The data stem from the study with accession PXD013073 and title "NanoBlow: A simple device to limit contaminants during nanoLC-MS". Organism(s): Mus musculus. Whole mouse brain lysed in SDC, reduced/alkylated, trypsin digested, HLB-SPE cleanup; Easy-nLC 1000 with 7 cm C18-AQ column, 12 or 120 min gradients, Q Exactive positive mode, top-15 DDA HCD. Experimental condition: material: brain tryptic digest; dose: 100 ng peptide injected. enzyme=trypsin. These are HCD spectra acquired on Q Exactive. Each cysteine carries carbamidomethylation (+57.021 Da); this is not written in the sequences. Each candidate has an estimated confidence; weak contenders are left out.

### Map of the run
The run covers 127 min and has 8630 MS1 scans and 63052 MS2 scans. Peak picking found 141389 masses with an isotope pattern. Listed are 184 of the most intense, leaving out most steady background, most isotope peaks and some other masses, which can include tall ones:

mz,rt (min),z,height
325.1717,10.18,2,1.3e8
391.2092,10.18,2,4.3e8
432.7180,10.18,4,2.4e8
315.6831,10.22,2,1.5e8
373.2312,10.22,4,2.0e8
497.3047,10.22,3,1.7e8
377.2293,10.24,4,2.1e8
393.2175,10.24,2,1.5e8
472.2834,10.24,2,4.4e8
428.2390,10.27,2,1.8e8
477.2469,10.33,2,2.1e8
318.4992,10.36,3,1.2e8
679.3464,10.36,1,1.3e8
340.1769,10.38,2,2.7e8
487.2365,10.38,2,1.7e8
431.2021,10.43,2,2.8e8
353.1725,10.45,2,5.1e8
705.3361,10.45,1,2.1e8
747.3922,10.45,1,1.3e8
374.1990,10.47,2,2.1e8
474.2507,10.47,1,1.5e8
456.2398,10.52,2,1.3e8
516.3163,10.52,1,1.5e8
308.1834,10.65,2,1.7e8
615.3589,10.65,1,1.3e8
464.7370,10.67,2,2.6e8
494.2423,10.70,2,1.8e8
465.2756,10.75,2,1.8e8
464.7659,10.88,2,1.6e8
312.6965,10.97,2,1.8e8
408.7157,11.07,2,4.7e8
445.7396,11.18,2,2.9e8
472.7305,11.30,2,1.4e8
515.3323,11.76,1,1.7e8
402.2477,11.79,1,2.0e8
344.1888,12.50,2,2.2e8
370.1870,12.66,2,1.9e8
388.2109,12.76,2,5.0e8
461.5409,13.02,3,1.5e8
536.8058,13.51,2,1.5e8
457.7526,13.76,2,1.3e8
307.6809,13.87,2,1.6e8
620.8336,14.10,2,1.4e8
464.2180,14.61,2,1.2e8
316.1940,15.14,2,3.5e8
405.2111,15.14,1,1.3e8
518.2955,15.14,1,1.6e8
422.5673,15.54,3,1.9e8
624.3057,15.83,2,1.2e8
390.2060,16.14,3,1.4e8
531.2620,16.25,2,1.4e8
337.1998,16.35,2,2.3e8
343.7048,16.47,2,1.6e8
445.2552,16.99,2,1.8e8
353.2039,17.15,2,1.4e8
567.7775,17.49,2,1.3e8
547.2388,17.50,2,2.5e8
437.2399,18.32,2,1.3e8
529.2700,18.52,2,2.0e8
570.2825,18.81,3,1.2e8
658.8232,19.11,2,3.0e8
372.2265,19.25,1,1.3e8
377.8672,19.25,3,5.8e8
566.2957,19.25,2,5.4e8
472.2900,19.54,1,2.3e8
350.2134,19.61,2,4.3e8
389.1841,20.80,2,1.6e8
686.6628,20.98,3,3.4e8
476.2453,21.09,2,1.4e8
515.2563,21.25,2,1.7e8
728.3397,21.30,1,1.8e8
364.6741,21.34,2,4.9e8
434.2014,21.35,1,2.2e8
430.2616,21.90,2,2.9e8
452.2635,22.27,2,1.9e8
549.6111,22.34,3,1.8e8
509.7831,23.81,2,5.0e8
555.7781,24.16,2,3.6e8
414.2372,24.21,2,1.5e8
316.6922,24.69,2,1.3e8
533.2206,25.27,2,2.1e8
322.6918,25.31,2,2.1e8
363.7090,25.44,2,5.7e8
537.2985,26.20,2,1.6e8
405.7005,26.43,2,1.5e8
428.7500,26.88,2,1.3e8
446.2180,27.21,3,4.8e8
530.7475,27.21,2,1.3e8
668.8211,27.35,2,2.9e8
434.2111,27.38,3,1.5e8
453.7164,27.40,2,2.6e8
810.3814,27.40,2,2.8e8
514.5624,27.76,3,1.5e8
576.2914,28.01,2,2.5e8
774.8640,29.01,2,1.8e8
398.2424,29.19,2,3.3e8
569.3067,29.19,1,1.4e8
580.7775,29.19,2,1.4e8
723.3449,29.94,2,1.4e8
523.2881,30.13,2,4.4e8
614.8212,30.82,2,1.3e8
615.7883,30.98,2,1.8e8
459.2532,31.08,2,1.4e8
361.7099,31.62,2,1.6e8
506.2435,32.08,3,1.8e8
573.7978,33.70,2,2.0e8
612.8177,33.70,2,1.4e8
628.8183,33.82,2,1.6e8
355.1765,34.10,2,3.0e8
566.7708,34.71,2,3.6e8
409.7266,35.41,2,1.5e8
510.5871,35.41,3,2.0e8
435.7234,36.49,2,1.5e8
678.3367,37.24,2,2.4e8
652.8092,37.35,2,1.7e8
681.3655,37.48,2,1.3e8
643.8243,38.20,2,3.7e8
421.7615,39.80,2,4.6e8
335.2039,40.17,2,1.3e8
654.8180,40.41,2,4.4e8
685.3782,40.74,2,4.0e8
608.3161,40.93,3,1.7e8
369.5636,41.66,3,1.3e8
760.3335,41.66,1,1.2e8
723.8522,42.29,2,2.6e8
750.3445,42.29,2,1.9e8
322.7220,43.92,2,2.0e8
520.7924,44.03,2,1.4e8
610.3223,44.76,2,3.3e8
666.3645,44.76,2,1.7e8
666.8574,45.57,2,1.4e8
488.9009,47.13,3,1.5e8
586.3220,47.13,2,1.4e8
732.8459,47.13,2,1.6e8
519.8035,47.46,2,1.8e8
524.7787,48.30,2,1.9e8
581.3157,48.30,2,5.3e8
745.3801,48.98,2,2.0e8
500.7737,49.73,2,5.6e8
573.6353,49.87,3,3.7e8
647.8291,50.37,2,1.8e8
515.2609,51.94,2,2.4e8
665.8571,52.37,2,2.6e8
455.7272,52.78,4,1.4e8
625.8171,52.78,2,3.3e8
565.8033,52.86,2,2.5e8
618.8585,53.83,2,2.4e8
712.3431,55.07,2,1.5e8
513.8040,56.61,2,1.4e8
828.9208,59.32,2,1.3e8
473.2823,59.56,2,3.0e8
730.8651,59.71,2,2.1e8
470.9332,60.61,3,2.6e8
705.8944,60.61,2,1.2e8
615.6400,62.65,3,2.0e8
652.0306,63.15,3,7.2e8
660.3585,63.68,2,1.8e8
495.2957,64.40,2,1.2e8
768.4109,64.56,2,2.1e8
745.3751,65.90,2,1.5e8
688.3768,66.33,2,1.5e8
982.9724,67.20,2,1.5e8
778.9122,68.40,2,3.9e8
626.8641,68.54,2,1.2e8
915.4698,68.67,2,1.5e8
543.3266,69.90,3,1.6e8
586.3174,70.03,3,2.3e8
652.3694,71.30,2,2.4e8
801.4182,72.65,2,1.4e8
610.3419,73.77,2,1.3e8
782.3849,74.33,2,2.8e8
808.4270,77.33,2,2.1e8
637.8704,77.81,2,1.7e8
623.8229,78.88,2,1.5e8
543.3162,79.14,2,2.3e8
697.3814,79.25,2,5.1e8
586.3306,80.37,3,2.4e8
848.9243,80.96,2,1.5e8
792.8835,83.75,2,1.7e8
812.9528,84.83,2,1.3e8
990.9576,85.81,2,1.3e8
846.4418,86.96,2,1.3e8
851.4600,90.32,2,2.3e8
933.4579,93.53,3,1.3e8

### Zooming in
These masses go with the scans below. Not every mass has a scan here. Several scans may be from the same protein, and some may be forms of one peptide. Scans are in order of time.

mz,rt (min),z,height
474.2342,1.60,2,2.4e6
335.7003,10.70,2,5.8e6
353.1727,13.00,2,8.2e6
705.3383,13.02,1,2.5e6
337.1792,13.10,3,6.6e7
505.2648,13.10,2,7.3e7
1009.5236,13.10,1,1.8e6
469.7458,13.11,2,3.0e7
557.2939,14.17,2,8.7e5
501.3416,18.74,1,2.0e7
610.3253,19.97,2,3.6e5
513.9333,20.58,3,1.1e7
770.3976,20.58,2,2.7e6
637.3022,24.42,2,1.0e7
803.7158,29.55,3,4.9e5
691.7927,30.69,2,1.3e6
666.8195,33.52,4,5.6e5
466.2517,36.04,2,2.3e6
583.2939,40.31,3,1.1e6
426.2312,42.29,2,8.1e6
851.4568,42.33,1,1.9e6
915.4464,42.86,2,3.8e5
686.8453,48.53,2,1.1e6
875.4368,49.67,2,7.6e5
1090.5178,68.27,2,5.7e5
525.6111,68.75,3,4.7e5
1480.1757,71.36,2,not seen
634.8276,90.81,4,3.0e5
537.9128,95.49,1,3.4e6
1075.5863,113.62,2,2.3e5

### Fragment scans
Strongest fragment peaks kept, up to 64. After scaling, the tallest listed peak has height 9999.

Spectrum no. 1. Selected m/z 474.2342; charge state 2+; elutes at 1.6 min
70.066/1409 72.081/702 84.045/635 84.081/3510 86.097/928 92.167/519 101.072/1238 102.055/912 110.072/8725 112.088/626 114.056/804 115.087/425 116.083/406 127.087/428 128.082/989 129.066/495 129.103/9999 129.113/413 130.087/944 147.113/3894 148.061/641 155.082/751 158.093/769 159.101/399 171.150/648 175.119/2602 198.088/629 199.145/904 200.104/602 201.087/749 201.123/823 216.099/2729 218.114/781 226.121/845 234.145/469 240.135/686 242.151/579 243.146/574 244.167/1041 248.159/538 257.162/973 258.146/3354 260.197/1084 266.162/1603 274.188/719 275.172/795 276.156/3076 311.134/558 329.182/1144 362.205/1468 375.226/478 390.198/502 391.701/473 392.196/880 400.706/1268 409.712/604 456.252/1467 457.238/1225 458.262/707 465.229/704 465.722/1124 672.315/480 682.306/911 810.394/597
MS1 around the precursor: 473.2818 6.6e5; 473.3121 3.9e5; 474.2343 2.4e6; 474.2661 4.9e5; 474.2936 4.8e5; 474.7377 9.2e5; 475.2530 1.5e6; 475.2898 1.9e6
Top candidate: HKYENKE [confident]
Explained peaks: 84.045 is Imm-E-H2O | 84.081 is Imm-K-NH3 | 102.055 is Imm-E | 110.072 is Imm-H | 148.061 is y1 | 258.146 is y2-H2O | 266.162 is b2 | 276.156 is y2 | 390.198 is y3 | 391.701 is b6-H2O++ | 392.196 is b6-NH3++ | 400.706 is b6++ | 465.229 is precursor-H2O++ | 465.722 is precursor-NH3++ | 672.315 is b5 | 682.306 is y5 | 810.394 is y6

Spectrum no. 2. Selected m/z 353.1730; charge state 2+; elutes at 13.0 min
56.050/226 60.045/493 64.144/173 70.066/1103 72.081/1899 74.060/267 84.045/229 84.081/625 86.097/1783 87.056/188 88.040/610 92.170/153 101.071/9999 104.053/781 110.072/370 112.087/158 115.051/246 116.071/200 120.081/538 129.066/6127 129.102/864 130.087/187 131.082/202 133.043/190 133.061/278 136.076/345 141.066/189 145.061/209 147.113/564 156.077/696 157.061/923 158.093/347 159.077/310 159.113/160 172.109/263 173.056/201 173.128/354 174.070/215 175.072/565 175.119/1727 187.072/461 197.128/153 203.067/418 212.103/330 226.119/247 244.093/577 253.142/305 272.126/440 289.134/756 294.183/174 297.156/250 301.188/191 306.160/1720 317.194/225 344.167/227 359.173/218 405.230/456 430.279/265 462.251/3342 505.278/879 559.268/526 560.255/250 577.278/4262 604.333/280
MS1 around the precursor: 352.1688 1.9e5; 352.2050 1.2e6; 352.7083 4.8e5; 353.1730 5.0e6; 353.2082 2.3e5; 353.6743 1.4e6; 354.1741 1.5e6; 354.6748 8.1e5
Top candidate: GADGVMR [confident]
Explained peaks: 72.081 is Imm-V | 88.040 is Imm-D | 101.071 is a2 | 104.053 is Imm-M | 112.087 is Imm-R-NH3 | 129.066 is b2 | 145.061 is int. DG-CO | 158.093 is y1-NH3 | 159.077 is int. AD-CO | 173.056 is int. DG | 175.119 is y1 | 187.072 is int. AD | 244.093 is b3 | 272.126 is int. DGV | 289.134 is y2-NH3 | 306.160 is y2 | 344.167 is precursor-H2O++ | 405.230 is y3 | 462.251 is y4 | 559.268 is y5-H2O | 560.255 is y5-NH3 | 577.278 is y5

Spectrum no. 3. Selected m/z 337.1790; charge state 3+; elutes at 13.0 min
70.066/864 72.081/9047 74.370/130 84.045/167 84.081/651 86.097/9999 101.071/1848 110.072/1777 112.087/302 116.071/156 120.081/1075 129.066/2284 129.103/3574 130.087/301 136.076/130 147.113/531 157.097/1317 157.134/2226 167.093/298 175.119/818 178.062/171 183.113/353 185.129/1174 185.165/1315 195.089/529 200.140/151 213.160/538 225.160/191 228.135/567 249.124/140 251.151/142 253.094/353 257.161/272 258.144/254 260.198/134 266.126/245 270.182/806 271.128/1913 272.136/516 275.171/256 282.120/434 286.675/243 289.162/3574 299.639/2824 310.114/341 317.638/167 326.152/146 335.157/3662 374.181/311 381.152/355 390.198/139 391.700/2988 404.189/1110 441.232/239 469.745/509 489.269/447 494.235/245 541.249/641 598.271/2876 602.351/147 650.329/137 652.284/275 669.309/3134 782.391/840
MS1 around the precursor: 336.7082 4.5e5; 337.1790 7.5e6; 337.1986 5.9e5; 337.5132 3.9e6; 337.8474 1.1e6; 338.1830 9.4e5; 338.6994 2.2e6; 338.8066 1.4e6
Top candidate: AGVLAGHDNR [confident]
Explained peaks: 72.081 is Imm-V | 86.097 is Imm-L/I | 101.071 is a2 | 110.072 is Imm-H | 112.087 is Imm-R-NH3 | 129.066 is b2 | 129.103 is int. GV-CO | 157.097 is int. GV | 157.134 is int. LA-CO | 167.093 is int. GH-CO | 175.119 is y1 | 185.129 is int. LA | 185.165 is int. VL-CO | 195.089 is int. GH | 200.140 is a3 | 213.160 is int. VL | 228.135 is b3 | 253.094 is int. HD | 266.126 is int. AGH | 270.182 is int. GVL | 271.128 is y4++ | 272.136 is y2-NH3 | 289.162 is y2 | 299.639 is y5++ | 310.114 is int. GHD | 326.152 is y6-H2O++ | 335.157 is y6++ | 381.152 is int. AGHD | 391.700 is y7++ | 404.189 is y3 | 441.232 is y8++ | 469.745 is y9++ | 541.249 is y4 | 598.271 is y5 | 652.284 is y6-NH3 | 669.309 is y6 | 782.391 is y7

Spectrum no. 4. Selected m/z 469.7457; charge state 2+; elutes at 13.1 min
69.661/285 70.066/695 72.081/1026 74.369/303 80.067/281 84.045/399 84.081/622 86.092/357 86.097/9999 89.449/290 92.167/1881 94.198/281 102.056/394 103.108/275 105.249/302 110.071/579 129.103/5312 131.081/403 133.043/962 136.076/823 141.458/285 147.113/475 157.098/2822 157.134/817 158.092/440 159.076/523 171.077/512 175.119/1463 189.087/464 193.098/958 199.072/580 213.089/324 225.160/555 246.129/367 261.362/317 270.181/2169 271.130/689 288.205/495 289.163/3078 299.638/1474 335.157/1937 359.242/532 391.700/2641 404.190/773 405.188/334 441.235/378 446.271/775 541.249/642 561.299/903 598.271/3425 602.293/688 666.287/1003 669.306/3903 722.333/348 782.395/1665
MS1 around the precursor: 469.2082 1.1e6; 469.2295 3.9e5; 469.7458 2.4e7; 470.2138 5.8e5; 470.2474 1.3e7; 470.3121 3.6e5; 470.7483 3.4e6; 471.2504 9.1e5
Relative to scan 3, the neutral mass is about 71.04 Da lighter. The two peak together, so the shorter may have broken off the longer in the ion source. The peaks in common include scan 3's y4++, y5, y5++, y6, y6++, y7, y7++ and y8++. Moved by the same mass: scan 3's b3 to 157.098 (b2 here).
Top candidate: GVLAGHDNR [confident]
Explained peaks: 72.081 is Imm-V | 86.097 is Imm-L/I | 110.071 is Imm-H | 129.103 is a2 | 157.098 is b2 | 158.092 is y1-NH3 | 175.119 is y1 | 270.181 is b3 | 271.130 is y4++ | 289.163 is y2 | 299.638 is y5++ | 335.157 is y6++ | 391.700 is y7++ | 404.190 is y3 | 441.235 is y8++ | 541.249 is y4 | 598.271 is y5 | 669.306 is y6 | 782.395 is y7

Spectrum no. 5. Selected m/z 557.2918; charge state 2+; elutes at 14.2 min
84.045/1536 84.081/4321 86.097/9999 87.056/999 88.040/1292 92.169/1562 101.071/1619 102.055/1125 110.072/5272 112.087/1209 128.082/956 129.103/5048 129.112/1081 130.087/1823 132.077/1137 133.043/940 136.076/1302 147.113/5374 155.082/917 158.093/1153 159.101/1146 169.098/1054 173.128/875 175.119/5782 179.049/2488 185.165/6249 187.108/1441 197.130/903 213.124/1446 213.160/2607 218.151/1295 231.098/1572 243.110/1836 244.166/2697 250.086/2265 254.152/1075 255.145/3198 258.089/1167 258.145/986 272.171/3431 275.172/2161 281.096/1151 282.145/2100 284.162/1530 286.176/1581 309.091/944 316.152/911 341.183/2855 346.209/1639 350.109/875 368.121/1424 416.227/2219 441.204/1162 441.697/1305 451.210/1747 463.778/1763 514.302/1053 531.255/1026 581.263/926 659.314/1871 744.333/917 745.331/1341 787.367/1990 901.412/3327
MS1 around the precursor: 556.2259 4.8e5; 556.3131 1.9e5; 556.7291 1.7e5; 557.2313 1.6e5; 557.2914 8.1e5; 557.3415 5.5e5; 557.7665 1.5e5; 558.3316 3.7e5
Top candidate: LVNQQDGSPR [confident]
Explained peaks: 84.045 is Imm-Q-NH3 | 86.097 is Imm-L/I | 87.056 is Imm-N | 88.040 is Imm-D | 101.071 is Imm-Q | 112.087 is Imm-R-NH3 | 158.093 is y1-NH3 | 175.119 is y1 | 185.165 is a2 | 213.160 is b2 | 255.145 is y2-NH3 | 272.171 is y2 | 416.227 is y4 | 451.210 is y8++ | 531.255 is y5 | 659.314 is y6 | 787.367 is y7 | 901.412 is y8

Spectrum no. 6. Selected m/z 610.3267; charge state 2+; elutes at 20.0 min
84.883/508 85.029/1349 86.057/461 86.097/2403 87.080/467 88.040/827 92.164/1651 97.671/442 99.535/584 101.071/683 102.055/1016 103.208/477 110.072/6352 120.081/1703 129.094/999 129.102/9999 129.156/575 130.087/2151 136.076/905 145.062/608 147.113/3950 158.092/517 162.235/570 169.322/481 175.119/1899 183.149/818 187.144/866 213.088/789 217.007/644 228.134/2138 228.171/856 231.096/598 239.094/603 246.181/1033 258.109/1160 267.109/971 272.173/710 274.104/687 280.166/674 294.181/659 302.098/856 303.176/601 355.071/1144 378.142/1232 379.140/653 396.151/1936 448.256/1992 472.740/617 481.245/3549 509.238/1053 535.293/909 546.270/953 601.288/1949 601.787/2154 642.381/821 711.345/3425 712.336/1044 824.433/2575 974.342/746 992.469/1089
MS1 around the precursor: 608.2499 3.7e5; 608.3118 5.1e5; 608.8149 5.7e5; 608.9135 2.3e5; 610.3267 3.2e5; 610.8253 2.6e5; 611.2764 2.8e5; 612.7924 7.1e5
Top candidate: KVQEAESPGFK [confident]
Explained peaks: 101.071 is Imm-Q | 102.055 is Imm-E | 120.081 is Imm-F | 129.102 is y1-H2O | 130.087 is y1-NH3 | 147.113 is y1 | 228.171 is b2 | 294.181 is y2 | 448.256 is y4 | 535.293 is y5 | 546.270 is y10++ | 992.469 is y9

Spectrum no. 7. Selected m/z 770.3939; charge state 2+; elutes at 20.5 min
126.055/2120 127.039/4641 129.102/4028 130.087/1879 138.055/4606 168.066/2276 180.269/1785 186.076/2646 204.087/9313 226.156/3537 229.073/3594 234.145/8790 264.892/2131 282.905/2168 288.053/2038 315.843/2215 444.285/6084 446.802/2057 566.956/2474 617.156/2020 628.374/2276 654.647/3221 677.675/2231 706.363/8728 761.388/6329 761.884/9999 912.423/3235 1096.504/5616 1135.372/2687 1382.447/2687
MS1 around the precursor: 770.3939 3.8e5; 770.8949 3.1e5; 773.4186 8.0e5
Top candidate: KPGNNEGSGAPSPLSK [fairly confident]
Explained peaks: 129.102 is y1-H2O | 130.087 is y1-NH3 | 226.156 is b2 | 234.145 is y2 | 444.285 is y4 | 628.374 is y6 | 761.388 is precursor-H2O++ | 761.884 is precursor-NH3++ | 912.423 is b10 | 1096.504 is b12

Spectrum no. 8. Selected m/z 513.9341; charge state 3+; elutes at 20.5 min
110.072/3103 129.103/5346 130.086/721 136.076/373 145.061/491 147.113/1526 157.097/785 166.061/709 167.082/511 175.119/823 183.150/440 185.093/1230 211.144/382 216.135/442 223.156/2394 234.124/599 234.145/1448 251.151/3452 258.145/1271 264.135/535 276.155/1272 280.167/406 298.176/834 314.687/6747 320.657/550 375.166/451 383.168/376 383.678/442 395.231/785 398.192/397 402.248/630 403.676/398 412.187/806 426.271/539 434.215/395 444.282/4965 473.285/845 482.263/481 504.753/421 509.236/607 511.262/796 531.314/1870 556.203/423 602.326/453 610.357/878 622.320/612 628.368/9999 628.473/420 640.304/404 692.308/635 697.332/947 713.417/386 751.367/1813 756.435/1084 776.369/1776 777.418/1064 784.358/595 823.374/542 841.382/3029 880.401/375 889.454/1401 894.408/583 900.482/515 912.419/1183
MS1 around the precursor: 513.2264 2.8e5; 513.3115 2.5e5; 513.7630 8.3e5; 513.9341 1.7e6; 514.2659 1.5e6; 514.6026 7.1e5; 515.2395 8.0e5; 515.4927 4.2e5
Same neutral mass as scan 7, at another charge and at about the same time. The peaks in common include scan 7's b10, y2, y4 and y6.
Top candidate: KPGNNEGSGAPSPLSK [confident]
Explained peaks: 129.103 is y1-H2O | 130.086 is y1-NH3 | 145.061 is int. GS | 147.113 is y1 | 157.097 is int. PS-CO | 167.082 is int. PS-H2O | 183.150 is int. PL-CO | 185.093 is int. PS | 211.144 is int. PL | 216.135 is y2-H2O | 234.145 is y2 | 280.167 is int. SPL-H2O | 298.176 is int. SPL | 314.687 is y6++ | 320.657 is b6++ | 383.168 is int. PGNN | 383.678 is b8-H2O++ | 395.231 is int. PSPL | 412.187 is b9-H2O++ | 426.271 is y4-H2O | 444.282 is y4 | 482.263 is int. PSPLS | 511.262 is b5 | 531.314 is y5 | 610.357 is y6-H2O | 628.368 is y6 | 640.304 is b6 | 697.332 is b7 | 784.358 is b8 | 823.374 is b9-H2O | 841.382 is b9 | 894.408 is b10-H2O | 900.482 is y10 | 912.419 is b10
Probably mixed in: HLEELEEK [z=2] - 251.151 is b2 | 276.155 is y2 | 509.236 is b4 | 622.320 is b5 | 751.367 is b6 | 776.369 is y6 | 880.401 is b7 | 889.454 is y7

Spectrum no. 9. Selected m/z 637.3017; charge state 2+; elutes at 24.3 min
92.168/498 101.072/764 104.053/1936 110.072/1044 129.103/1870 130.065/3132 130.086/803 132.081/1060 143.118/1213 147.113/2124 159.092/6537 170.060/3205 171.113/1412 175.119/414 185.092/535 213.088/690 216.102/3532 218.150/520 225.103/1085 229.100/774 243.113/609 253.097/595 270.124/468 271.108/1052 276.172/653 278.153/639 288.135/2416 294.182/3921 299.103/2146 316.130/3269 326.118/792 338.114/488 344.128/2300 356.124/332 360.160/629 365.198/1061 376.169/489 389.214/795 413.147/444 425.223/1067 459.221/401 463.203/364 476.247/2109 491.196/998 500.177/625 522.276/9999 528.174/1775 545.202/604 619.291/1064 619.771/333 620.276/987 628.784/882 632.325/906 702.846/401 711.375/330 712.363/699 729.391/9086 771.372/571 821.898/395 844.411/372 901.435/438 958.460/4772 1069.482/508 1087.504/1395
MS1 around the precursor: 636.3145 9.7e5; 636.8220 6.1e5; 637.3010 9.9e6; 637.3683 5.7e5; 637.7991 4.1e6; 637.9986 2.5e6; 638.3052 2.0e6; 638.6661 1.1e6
Top candidate: WEGGDPGVSNQK [confident]
Explained peaks: 101.072 is Imm-Q | 129.103 is y1-H2O | 130.086 is y1-NH3 | 147.113 is y1 | 159.092 is Imm-W | 185.092 is int. DP-CO | 213.088 is int. DP | 288.135 is a2 | 316.130 is b2 | 365.198 is y7++ | 389.214 is y3 | 459.221 is y4-NH3 | 476.247 is y4 | 545.202 is b5 | 628.784 is precursor-NH3++ | 711.375 is y7-H2O | 712.363 is y7-NH3 | 729.391 is y7 | 844.411 is y8 | 901.435 is y9 | 958.460 is y10 | 1069.482 is y11-H2O | 1087.504 is y11

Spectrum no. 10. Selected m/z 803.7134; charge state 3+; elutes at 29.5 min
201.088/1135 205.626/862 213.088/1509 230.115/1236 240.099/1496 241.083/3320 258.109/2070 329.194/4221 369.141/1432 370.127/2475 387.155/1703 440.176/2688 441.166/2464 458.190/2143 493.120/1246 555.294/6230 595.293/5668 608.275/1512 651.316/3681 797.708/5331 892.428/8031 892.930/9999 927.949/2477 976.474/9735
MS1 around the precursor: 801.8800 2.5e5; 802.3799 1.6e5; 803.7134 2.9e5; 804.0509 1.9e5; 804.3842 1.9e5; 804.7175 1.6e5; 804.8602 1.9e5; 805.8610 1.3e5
Top candidate: QEEAPAPTQEDAGTTEAKPEPGR [fairly confident]
Explained peaks: 201.088 is int. EA | 230.115 is a2 | 240.099 is b2-H2O | 241.083 is b2-NH3 | 258.109 is b2 | 329.194 is y3 | 369.141 is b3-H2O | 370.127 is b3-NH3 | 387.155 is b3 | 440.176 is b4-H2O | 441.166 is b4-NH3 | 458.190 is b4 | 555.294 is y5 | 608.275 is b6-H2O | 797.708 is precursor-H2O+++ | 892.428 is y17++ | 892.930 is y17++ isotope | 927.949 is y18++ | 976.474 is y19++

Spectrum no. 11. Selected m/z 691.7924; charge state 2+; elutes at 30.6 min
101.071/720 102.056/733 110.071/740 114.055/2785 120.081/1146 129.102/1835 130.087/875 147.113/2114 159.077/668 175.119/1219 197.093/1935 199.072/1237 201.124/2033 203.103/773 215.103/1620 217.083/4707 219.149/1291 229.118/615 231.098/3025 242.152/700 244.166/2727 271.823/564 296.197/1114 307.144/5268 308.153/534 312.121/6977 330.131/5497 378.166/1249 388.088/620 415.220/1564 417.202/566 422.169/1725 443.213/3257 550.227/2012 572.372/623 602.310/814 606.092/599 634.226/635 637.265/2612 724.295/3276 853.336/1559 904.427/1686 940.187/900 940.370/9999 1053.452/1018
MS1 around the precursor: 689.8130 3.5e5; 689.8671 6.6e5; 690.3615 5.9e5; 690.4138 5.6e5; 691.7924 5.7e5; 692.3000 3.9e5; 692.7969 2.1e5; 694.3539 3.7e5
Top candidate: [Acetyl]-ATDISESSGADCK [confident]
Explained peaks: 102.056 is Imm-E | 114.055 is b1 | 129.102 is y1-H2O | 130.087 is y1-NH3 | 147.113 is y1 | 197.093 is b2-H2O | 199.072 is int. TD-H2O | 201.124 is int. IS | 215.103 is b2 | 217.083 is int. TD | 229.118 is int. DI | 307.144 is y2 | 312.121 is b3-H2O | 330.131 is b3 | 415.220 is a4 | 417.202 is int. TDIS | 422.169 is y3 | 443.213 is b4 | 550.227 is y5 | 637.265 is y6 | 724.295 is y7 | 853.336 is y8 | 940.370 is y9 | 1053.452 is y10

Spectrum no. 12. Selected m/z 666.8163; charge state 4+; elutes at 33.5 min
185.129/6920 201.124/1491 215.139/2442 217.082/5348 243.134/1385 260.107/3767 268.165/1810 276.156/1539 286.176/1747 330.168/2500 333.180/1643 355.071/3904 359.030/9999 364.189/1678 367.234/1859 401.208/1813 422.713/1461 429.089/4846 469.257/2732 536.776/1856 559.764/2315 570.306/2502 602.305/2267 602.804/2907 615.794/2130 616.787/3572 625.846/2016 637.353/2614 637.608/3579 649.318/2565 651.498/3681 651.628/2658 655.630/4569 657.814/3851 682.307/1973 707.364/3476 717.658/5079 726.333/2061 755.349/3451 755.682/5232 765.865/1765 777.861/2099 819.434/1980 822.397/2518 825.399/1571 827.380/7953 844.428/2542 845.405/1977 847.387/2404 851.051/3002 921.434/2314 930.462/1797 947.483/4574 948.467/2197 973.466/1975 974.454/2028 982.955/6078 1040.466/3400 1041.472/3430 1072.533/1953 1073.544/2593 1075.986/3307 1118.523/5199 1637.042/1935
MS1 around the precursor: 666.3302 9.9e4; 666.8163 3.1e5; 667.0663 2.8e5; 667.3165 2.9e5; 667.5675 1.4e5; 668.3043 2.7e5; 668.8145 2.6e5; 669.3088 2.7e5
Top candidate: LASELADPDRPHEDPTEEEKEEK [fairly confident]
Explained peaks: 185.129 is b2 | 276.156 is y2 | 330.168 is int. SEL | 401.208 is b4 | 559.764 is y9++ | 655.630 is y16+++ | 717.658 is y18+++ | 755.349 is y19+++ | 755.682 is y19+++ isotope | 822.397 is b15++ | 827.380 is y21+++ | 851.051 is y22+++ | 982.955 is y16++ | 1040.466 is y17++ | 1075.986 is y18++ | 1118.523 is y9

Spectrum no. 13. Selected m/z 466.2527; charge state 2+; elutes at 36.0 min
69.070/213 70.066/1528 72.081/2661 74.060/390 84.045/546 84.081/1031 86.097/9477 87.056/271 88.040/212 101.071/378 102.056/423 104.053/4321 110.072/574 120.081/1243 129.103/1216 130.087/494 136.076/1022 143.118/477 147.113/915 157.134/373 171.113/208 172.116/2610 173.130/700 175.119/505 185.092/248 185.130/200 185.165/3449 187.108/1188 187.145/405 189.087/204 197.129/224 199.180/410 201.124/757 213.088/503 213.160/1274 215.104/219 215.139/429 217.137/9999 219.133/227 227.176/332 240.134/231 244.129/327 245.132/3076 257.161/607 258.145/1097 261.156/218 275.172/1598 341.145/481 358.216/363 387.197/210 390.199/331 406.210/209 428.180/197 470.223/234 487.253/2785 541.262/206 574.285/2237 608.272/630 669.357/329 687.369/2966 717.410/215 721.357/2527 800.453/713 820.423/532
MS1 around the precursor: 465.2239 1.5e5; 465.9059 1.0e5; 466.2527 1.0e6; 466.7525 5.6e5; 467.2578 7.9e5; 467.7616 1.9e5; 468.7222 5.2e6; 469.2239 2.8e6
Top candidate: MLLSPDQK [confident]
Explained peaks: 70.066 is Imm-P | 84.045 is Imm-Q-NH3 | 84.081 is Imm-K-NH3 | 86.097 is Imm-L/I | 88.040 is Imm-D | 101.071 is Imm-Q | 104.053 is Imm-M | 129.103 is y1-H2O | 130.087 is y1-NH3 | 147.113 is y1 | 173.130 is int. LS-CO | 185.092 is int. SP | 199.180 is int. LL-CO | 201.124 is int. LS | 213.088 is int. PD | 217.137 is a2 | 227.176 is int. LL | 244.129 is y4++ | 245.132 is b2 | 257.161 is y2-H2O | 258.145 is y2-NH3 | 275.172 is y2 | 341.145 is int. PDQ | 358.216 is b3 | 390.199 is y3 | 428.180 is int. SPDQ | 470.223 is y4-NH3 | 487.253 is y4 | 574.285 is y5 | 669.357 is y6-H2O | 687.369 is y6 | 800.453 is y7

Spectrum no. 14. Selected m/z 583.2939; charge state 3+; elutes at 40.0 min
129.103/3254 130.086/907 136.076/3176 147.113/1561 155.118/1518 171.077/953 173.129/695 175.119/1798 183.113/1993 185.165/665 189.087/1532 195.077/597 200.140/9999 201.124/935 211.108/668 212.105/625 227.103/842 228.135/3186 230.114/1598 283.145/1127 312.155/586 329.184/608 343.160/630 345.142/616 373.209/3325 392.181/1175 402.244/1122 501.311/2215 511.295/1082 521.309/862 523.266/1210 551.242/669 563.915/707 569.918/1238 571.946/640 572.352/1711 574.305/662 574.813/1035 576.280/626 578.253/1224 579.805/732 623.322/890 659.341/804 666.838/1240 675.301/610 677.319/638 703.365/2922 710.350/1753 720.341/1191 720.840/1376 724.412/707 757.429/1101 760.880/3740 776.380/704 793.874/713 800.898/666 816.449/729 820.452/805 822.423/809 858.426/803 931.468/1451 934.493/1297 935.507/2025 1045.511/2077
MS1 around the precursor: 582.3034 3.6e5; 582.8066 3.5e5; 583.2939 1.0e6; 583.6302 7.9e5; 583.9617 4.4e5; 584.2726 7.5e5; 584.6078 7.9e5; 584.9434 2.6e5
Top candidate: NLTSSSLNDISDKPEK [confident]
Explained peaks: 129.103 is y1-H2O | 130.086 is y1-NH3 | 147.113 is y1 | 171.077 is int. TS-H2O | 173.129 is int. SL-CO | 183.113 is int. SL-H2O | 189.087 is int. TS | 200.140 is a2 | 201.124 is int. SL | 211.108 is b2-NH3 | 227.103 is int. PE | 228.135 is b2 | 312.155 is b3-NH3 | 329.184 is b3 | 343.160 is int. LND | 373.209 is y3 | 501.311 is y4 | 523.266 is y9++ | 579.805 is y10++ | 623.322 is y11++ | 666.838 is y12++ | 703.365 is b7 | 710.350 is y13++ | 760.880 is y14++ | 816.449 is y7 | 931.468 is y8 | 1045.511 is b10

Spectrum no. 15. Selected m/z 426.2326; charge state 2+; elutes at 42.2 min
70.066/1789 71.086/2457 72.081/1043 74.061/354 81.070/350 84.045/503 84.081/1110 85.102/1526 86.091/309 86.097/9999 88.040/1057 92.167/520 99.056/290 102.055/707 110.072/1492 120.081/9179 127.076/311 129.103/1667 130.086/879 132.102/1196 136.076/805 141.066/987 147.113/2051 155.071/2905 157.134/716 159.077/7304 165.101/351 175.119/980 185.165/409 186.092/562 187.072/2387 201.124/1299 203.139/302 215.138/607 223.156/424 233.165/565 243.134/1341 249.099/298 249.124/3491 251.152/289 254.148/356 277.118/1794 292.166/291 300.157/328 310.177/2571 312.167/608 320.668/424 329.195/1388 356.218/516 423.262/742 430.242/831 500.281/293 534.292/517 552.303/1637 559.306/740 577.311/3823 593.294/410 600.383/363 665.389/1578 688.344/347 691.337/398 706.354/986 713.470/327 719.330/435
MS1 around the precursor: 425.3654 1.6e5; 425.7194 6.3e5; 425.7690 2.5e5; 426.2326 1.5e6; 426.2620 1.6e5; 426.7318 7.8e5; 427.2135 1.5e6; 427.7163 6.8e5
Top candidate: DALEIYK [confident]
Explained peaks: 84.045 is Imm-E-H2O | 84.081 is Imm-K-NH3 | 86.097 is Imm-L/I | 88.040 is a1 | 102.055 is Imm-E | 129.103 is y1-H2O | 130.086 is y1-NH3 | 136.076 is Imm-Y | 147.113 is y1 | 159.077 is a2 | 187.072 is b2 | 292.166 is y2-H2O | 300.157 is b3 | 310.177 is y2 | 356.218 is int. LEI | 423.262 is y3 | 534.292 is y4-H2O | 552.303 is y4 | 665.389 is y5
Probably mixed in: FEFTPGR [z=2] - 175.119 is y1 | 277.118 is b2 | 329.195 is y3 | 430.242 is y4 | 577.311 is y5 | 706.354 is y6

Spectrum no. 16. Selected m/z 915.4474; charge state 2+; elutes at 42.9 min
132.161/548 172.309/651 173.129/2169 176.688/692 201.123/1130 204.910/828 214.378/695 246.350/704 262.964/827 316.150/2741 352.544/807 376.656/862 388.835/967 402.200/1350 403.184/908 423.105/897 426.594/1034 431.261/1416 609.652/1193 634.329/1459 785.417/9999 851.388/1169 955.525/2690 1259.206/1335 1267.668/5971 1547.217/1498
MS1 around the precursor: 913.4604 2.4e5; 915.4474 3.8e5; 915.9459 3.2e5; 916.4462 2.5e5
Top candidate: SLDSCPSQGLPQEGQVK [fairly confident]
Explained peaks: 173.129 is a2 | 201.123 is b2 | 316.150 is b3 | 403.184 is b4 | 431.261 is y4 | 634.329 is y12++ | 785.417 is y7 | 955.525 is y9 | 1267.668 is y12

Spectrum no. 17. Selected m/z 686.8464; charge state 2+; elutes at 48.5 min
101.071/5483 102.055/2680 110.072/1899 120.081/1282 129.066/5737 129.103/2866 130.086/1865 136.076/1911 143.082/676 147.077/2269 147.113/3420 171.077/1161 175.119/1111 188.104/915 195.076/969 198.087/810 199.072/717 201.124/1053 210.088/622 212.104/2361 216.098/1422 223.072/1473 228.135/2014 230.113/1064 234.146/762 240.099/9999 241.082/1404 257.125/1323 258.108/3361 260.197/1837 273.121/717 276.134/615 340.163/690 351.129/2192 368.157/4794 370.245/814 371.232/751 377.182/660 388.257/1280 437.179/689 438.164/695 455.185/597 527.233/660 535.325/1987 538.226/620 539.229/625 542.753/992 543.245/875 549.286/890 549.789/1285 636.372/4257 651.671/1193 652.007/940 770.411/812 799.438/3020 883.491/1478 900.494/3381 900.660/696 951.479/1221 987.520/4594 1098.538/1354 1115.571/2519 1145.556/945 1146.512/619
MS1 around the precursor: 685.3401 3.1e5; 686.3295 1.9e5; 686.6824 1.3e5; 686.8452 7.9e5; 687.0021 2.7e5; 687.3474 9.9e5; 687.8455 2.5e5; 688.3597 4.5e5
Top candidate: EQQSTYTFQLK [confident]
Explained peaks: 101.071 is Imm-Q | 102.055 is a1 | 120.081 is Imm-F | 129.103 is y1-H2O | 130.086 is y1-NH3 | 136.076 is Imm-Y | 147.113 is y1 | 188.104 is int. QS-CO | 198.087 is int. QS-H2O | 216.098 is int. QS | 230.113 is a2 | 240.099 is b2-H2O | 241.082 is b2-NH3 | 257.125 is int. QQ | 258.108 is b2 | 260.197 is y2 | 276.134 is int. FQ | 368.157 is b3-H2O | 370.245 is y3-H2O | 371.232 is y3-NH3 | 377.182 is int. TFQ | 388.257 is y3 | 455.185 is b4-H2O | 535.325 is y4 | 549.286 is y9-H2O++ | 636.372 is y5 | 799.438 is y6 | 900.494 is y7 | 987.520 is y8 | 1098.538 is y9-NH3 | 1115.571 is y9

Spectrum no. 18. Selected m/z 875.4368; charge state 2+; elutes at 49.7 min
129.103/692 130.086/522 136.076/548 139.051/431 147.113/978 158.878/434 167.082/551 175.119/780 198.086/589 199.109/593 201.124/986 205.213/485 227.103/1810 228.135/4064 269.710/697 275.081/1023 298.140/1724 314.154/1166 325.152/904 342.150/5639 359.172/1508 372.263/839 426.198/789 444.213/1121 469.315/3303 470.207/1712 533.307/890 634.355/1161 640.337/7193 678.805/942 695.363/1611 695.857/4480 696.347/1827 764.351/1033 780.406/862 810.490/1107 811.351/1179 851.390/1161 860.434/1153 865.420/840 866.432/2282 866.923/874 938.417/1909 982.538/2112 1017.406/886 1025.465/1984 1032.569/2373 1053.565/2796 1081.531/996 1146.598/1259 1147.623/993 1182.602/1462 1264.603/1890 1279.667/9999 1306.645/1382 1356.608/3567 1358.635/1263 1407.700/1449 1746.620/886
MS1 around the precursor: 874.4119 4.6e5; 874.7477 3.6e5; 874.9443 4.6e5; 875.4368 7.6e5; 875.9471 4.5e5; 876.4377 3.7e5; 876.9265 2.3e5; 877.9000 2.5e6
Top candidate: EVNTCNPSTITGTLSR [fairly confident]
Explained peaks: 175.119 is y1 | 201.124 is a2 | 325.152 is b3-H2O | 426.198 is b4-H2O | 444.213 is b4 | 533.307 is y5 | 634.355 is y6 | 866.432 is precursor-H2O++ | 866.923 is precursor-NH3++ | 1032.569 is y10 | 1306.645 is y12 | 1407.700 is y13

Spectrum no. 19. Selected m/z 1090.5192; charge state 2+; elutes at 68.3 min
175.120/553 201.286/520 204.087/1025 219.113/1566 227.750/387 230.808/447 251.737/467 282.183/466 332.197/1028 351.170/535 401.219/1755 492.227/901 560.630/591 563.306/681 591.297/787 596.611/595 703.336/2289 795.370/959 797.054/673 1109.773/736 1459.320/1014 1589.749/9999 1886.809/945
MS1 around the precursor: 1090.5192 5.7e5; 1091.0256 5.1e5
Top candidate: AFLCVPEGTSSTLNPTQSDR [fairly confident]
Explained peaks: 175.120 is y1 | 219.113 is b2 | 332.197 is b3 | 492.227 is b4 | 591.297 is b5 | 703.336 is y6 | 795.370 is y15++ | 1589.749 is y15

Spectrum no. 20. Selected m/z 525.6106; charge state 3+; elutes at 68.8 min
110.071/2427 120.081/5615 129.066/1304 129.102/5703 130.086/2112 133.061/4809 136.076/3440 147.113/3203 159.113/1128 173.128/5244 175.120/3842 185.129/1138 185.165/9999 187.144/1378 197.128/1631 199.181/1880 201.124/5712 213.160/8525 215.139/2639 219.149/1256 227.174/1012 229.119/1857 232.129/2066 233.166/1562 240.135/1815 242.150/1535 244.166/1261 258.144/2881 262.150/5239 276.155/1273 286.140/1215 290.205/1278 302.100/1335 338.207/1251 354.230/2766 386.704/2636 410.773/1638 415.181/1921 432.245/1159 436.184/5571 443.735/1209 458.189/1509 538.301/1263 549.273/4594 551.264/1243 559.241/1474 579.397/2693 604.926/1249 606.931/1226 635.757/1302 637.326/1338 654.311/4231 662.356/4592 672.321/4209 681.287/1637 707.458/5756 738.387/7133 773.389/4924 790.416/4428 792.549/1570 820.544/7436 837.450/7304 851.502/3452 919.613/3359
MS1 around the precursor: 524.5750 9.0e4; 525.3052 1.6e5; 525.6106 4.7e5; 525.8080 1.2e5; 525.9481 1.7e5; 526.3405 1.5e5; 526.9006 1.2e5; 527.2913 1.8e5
Top candidate: EKGEDLIQILCEK [confident]
Explained peaks: 129.102 is y1-H2O | 130.086 is y1-NH3 | 147.113 is y1 | 240.135 is b2-H2O | 258.144 is b2 | 276.155 is y2 | 302.100 is int. GED | 386.704 is y6-H2O++ | 415.181 is int. GEDL | 436.184 is y3 | 443.735 is y7-NH3++ | 549.273 is y4 | 559.241 is b5 | 654.311 is b6-H2O | 662.356 is y5 | 672.321 is b6 | 773.389 is y6-NH3 | 790.416 is y6

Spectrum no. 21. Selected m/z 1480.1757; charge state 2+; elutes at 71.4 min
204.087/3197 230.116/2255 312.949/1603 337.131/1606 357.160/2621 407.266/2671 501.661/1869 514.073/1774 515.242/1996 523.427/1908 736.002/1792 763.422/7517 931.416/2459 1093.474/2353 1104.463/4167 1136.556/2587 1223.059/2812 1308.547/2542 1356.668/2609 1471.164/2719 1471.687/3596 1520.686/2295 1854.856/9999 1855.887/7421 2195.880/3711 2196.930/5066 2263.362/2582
Top candidate: unidentified

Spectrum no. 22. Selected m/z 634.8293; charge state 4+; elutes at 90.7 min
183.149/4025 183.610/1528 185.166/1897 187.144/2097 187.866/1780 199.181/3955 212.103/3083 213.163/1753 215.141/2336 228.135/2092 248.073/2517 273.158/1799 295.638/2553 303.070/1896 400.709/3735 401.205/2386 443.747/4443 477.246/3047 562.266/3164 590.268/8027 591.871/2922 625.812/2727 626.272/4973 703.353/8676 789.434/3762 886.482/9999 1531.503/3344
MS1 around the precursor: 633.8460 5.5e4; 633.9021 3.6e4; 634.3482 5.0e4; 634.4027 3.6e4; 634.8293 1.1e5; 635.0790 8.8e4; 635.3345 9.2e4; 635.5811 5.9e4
Top candidate: THHDVIPISCLTEFPNVVQMAK [fairly confident]
Explained peaks: 187.144 is int. LT-CO | 212.103 is int. PN | 215.141 is int. LT | 228.135 is int. VQ | 295.638 is b5++ | 400.709 is b7++ | 443.747 is y8++ | 477.246 is y4 | 590.268 is b5 | 703.353 is b6 | 789.434 is y7 | 886.482 is y8

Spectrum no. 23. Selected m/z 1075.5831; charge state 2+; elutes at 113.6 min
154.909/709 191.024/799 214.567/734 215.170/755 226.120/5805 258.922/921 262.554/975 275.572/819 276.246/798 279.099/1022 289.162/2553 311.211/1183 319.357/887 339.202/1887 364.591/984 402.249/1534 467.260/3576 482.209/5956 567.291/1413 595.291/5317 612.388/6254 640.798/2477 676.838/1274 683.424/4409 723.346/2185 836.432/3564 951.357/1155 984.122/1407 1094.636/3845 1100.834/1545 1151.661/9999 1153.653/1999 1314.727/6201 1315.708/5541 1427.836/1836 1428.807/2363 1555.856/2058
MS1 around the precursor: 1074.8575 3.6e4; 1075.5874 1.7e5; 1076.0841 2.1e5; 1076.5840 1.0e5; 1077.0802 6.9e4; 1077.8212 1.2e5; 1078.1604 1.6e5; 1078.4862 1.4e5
Top candidate: CLPQ[Ammonia-loss]IQLYGPTNVAPIINR [leaning]
Explained peaks: 289.162 is y2 | 402.249 is y3 | 482.209 is b4 | 595.291 is b5 | 612.388 is y5 | 683.424 is y6 | 723.346 is b6 | 836.432 is b7 | 1094.636 is y10 | 1151.661 is y11 | 1314.727 is y12 | 1555.856 is y14

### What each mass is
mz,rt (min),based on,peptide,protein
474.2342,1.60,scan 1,HKYENKE,Uqcr10
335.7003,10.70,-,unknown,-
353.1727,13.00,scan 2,GADGVMR,Snap91 (or a close relative)
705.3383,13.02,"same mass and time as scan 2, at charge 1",GADGVMR,Snap91 (or a close relative)
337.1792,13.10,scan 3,AGVLAGHDNR,Gnb1 (or a close relative)
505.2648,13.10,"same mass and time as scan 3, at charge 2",AGVLAGHDNR,Gnb1 (or a close relative)
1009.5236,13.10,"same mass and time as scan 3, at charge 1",AGVLAGHDNR,Gnb1 (or a close relative)
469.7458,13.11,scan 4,GVLAGHDNR,Gnb1 (or a close relative)
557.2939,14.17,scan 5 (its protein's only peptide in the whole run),LVNQQDGSPR,Cntnap4 (rests on one peptide)
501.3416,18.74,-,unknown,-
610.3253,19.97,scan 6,KVQEAESPGFK,Slc20a2
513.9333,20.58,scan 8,KPGNNEGSGAPSPLSK,Snap91
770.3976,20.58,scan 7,KPGNNEGSGAPSPLSK,Snap91
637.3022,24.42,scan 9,WEGGDPGVSNQK,Hspa12a
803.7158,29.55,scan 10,QEEAPAPTQEDAGTTEAKPEPGR,Wnk2
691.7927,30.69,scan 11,[Acetyl]-ATDISESSGADCK,Denr
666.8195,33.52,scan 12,LASELADPDRPHEDPTEEEKEEK,Slc20a2
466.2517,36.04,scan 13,MLLSPDQK,Hepacam
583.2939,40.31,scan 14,NLTSSSLNDISDKPEK,Slc4a4
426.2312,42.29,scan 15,DALEIYK,Snap91
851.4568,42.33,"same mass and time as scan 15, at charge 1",DALEIYK,Snap91
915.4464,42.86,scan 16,SLDSCPSQGLPQEGQVK,Btbd8
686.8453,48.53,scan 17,EQQSTYTFQLK,Pcdh1
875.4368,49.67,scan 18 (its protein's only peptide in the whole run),EVNTCNPSTITGTLSR,Adgrb2 (rests on one peptide)
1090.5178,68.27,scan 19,AFLCVPEGTSSTLNPTQSDR,Btbd8
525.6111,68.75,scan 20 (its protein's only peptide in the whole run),EKGEDLIQILCEK,Cd34 (rests on one peptide)
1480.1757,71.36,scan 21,unknown,-
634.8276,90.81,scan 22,THHDVIPISCLTEFPNVVQMAK,Rap1gap
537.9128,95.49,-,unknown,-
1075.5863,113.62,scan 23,CLPQ[Ammonia-loss]IQLYGPTNVAPIINR (uncertain),"Cpne6, if the peptide is right"

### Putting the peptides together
- Scans 2, 7, 8 and 15: 3 peptides of Clathrin coat assembly protein AP180 (Snap91, Q61548). These scans cover residues 151-157, 232-238 and 289-304 of its 901 residues. 1 of the peptides could also come from a close relative.
- Scans 3 and 4: 2 peptides of Guanine nucleotide-binding protein G(I)/G(S)/G(T) subunit beta-1 (Gnb1, P62874). These scans cover residues 305-314 of its 340 residues. Each could also come from a close relative.
- Scans 6 and 12: 2 peptides of Sodium-dependent phosphate transporter 2 (Slc20a2, Q80UP8). These scans cover residues 262-272 and 457-479 of its 656 residues.
- Scans 16 and 19: 2 peptides of BTB/POZ domain-containing protein 8 (Btbd8, D3YUB6). These scans cover residues 1109-1128 and 1563-1579 of its 1751 residues.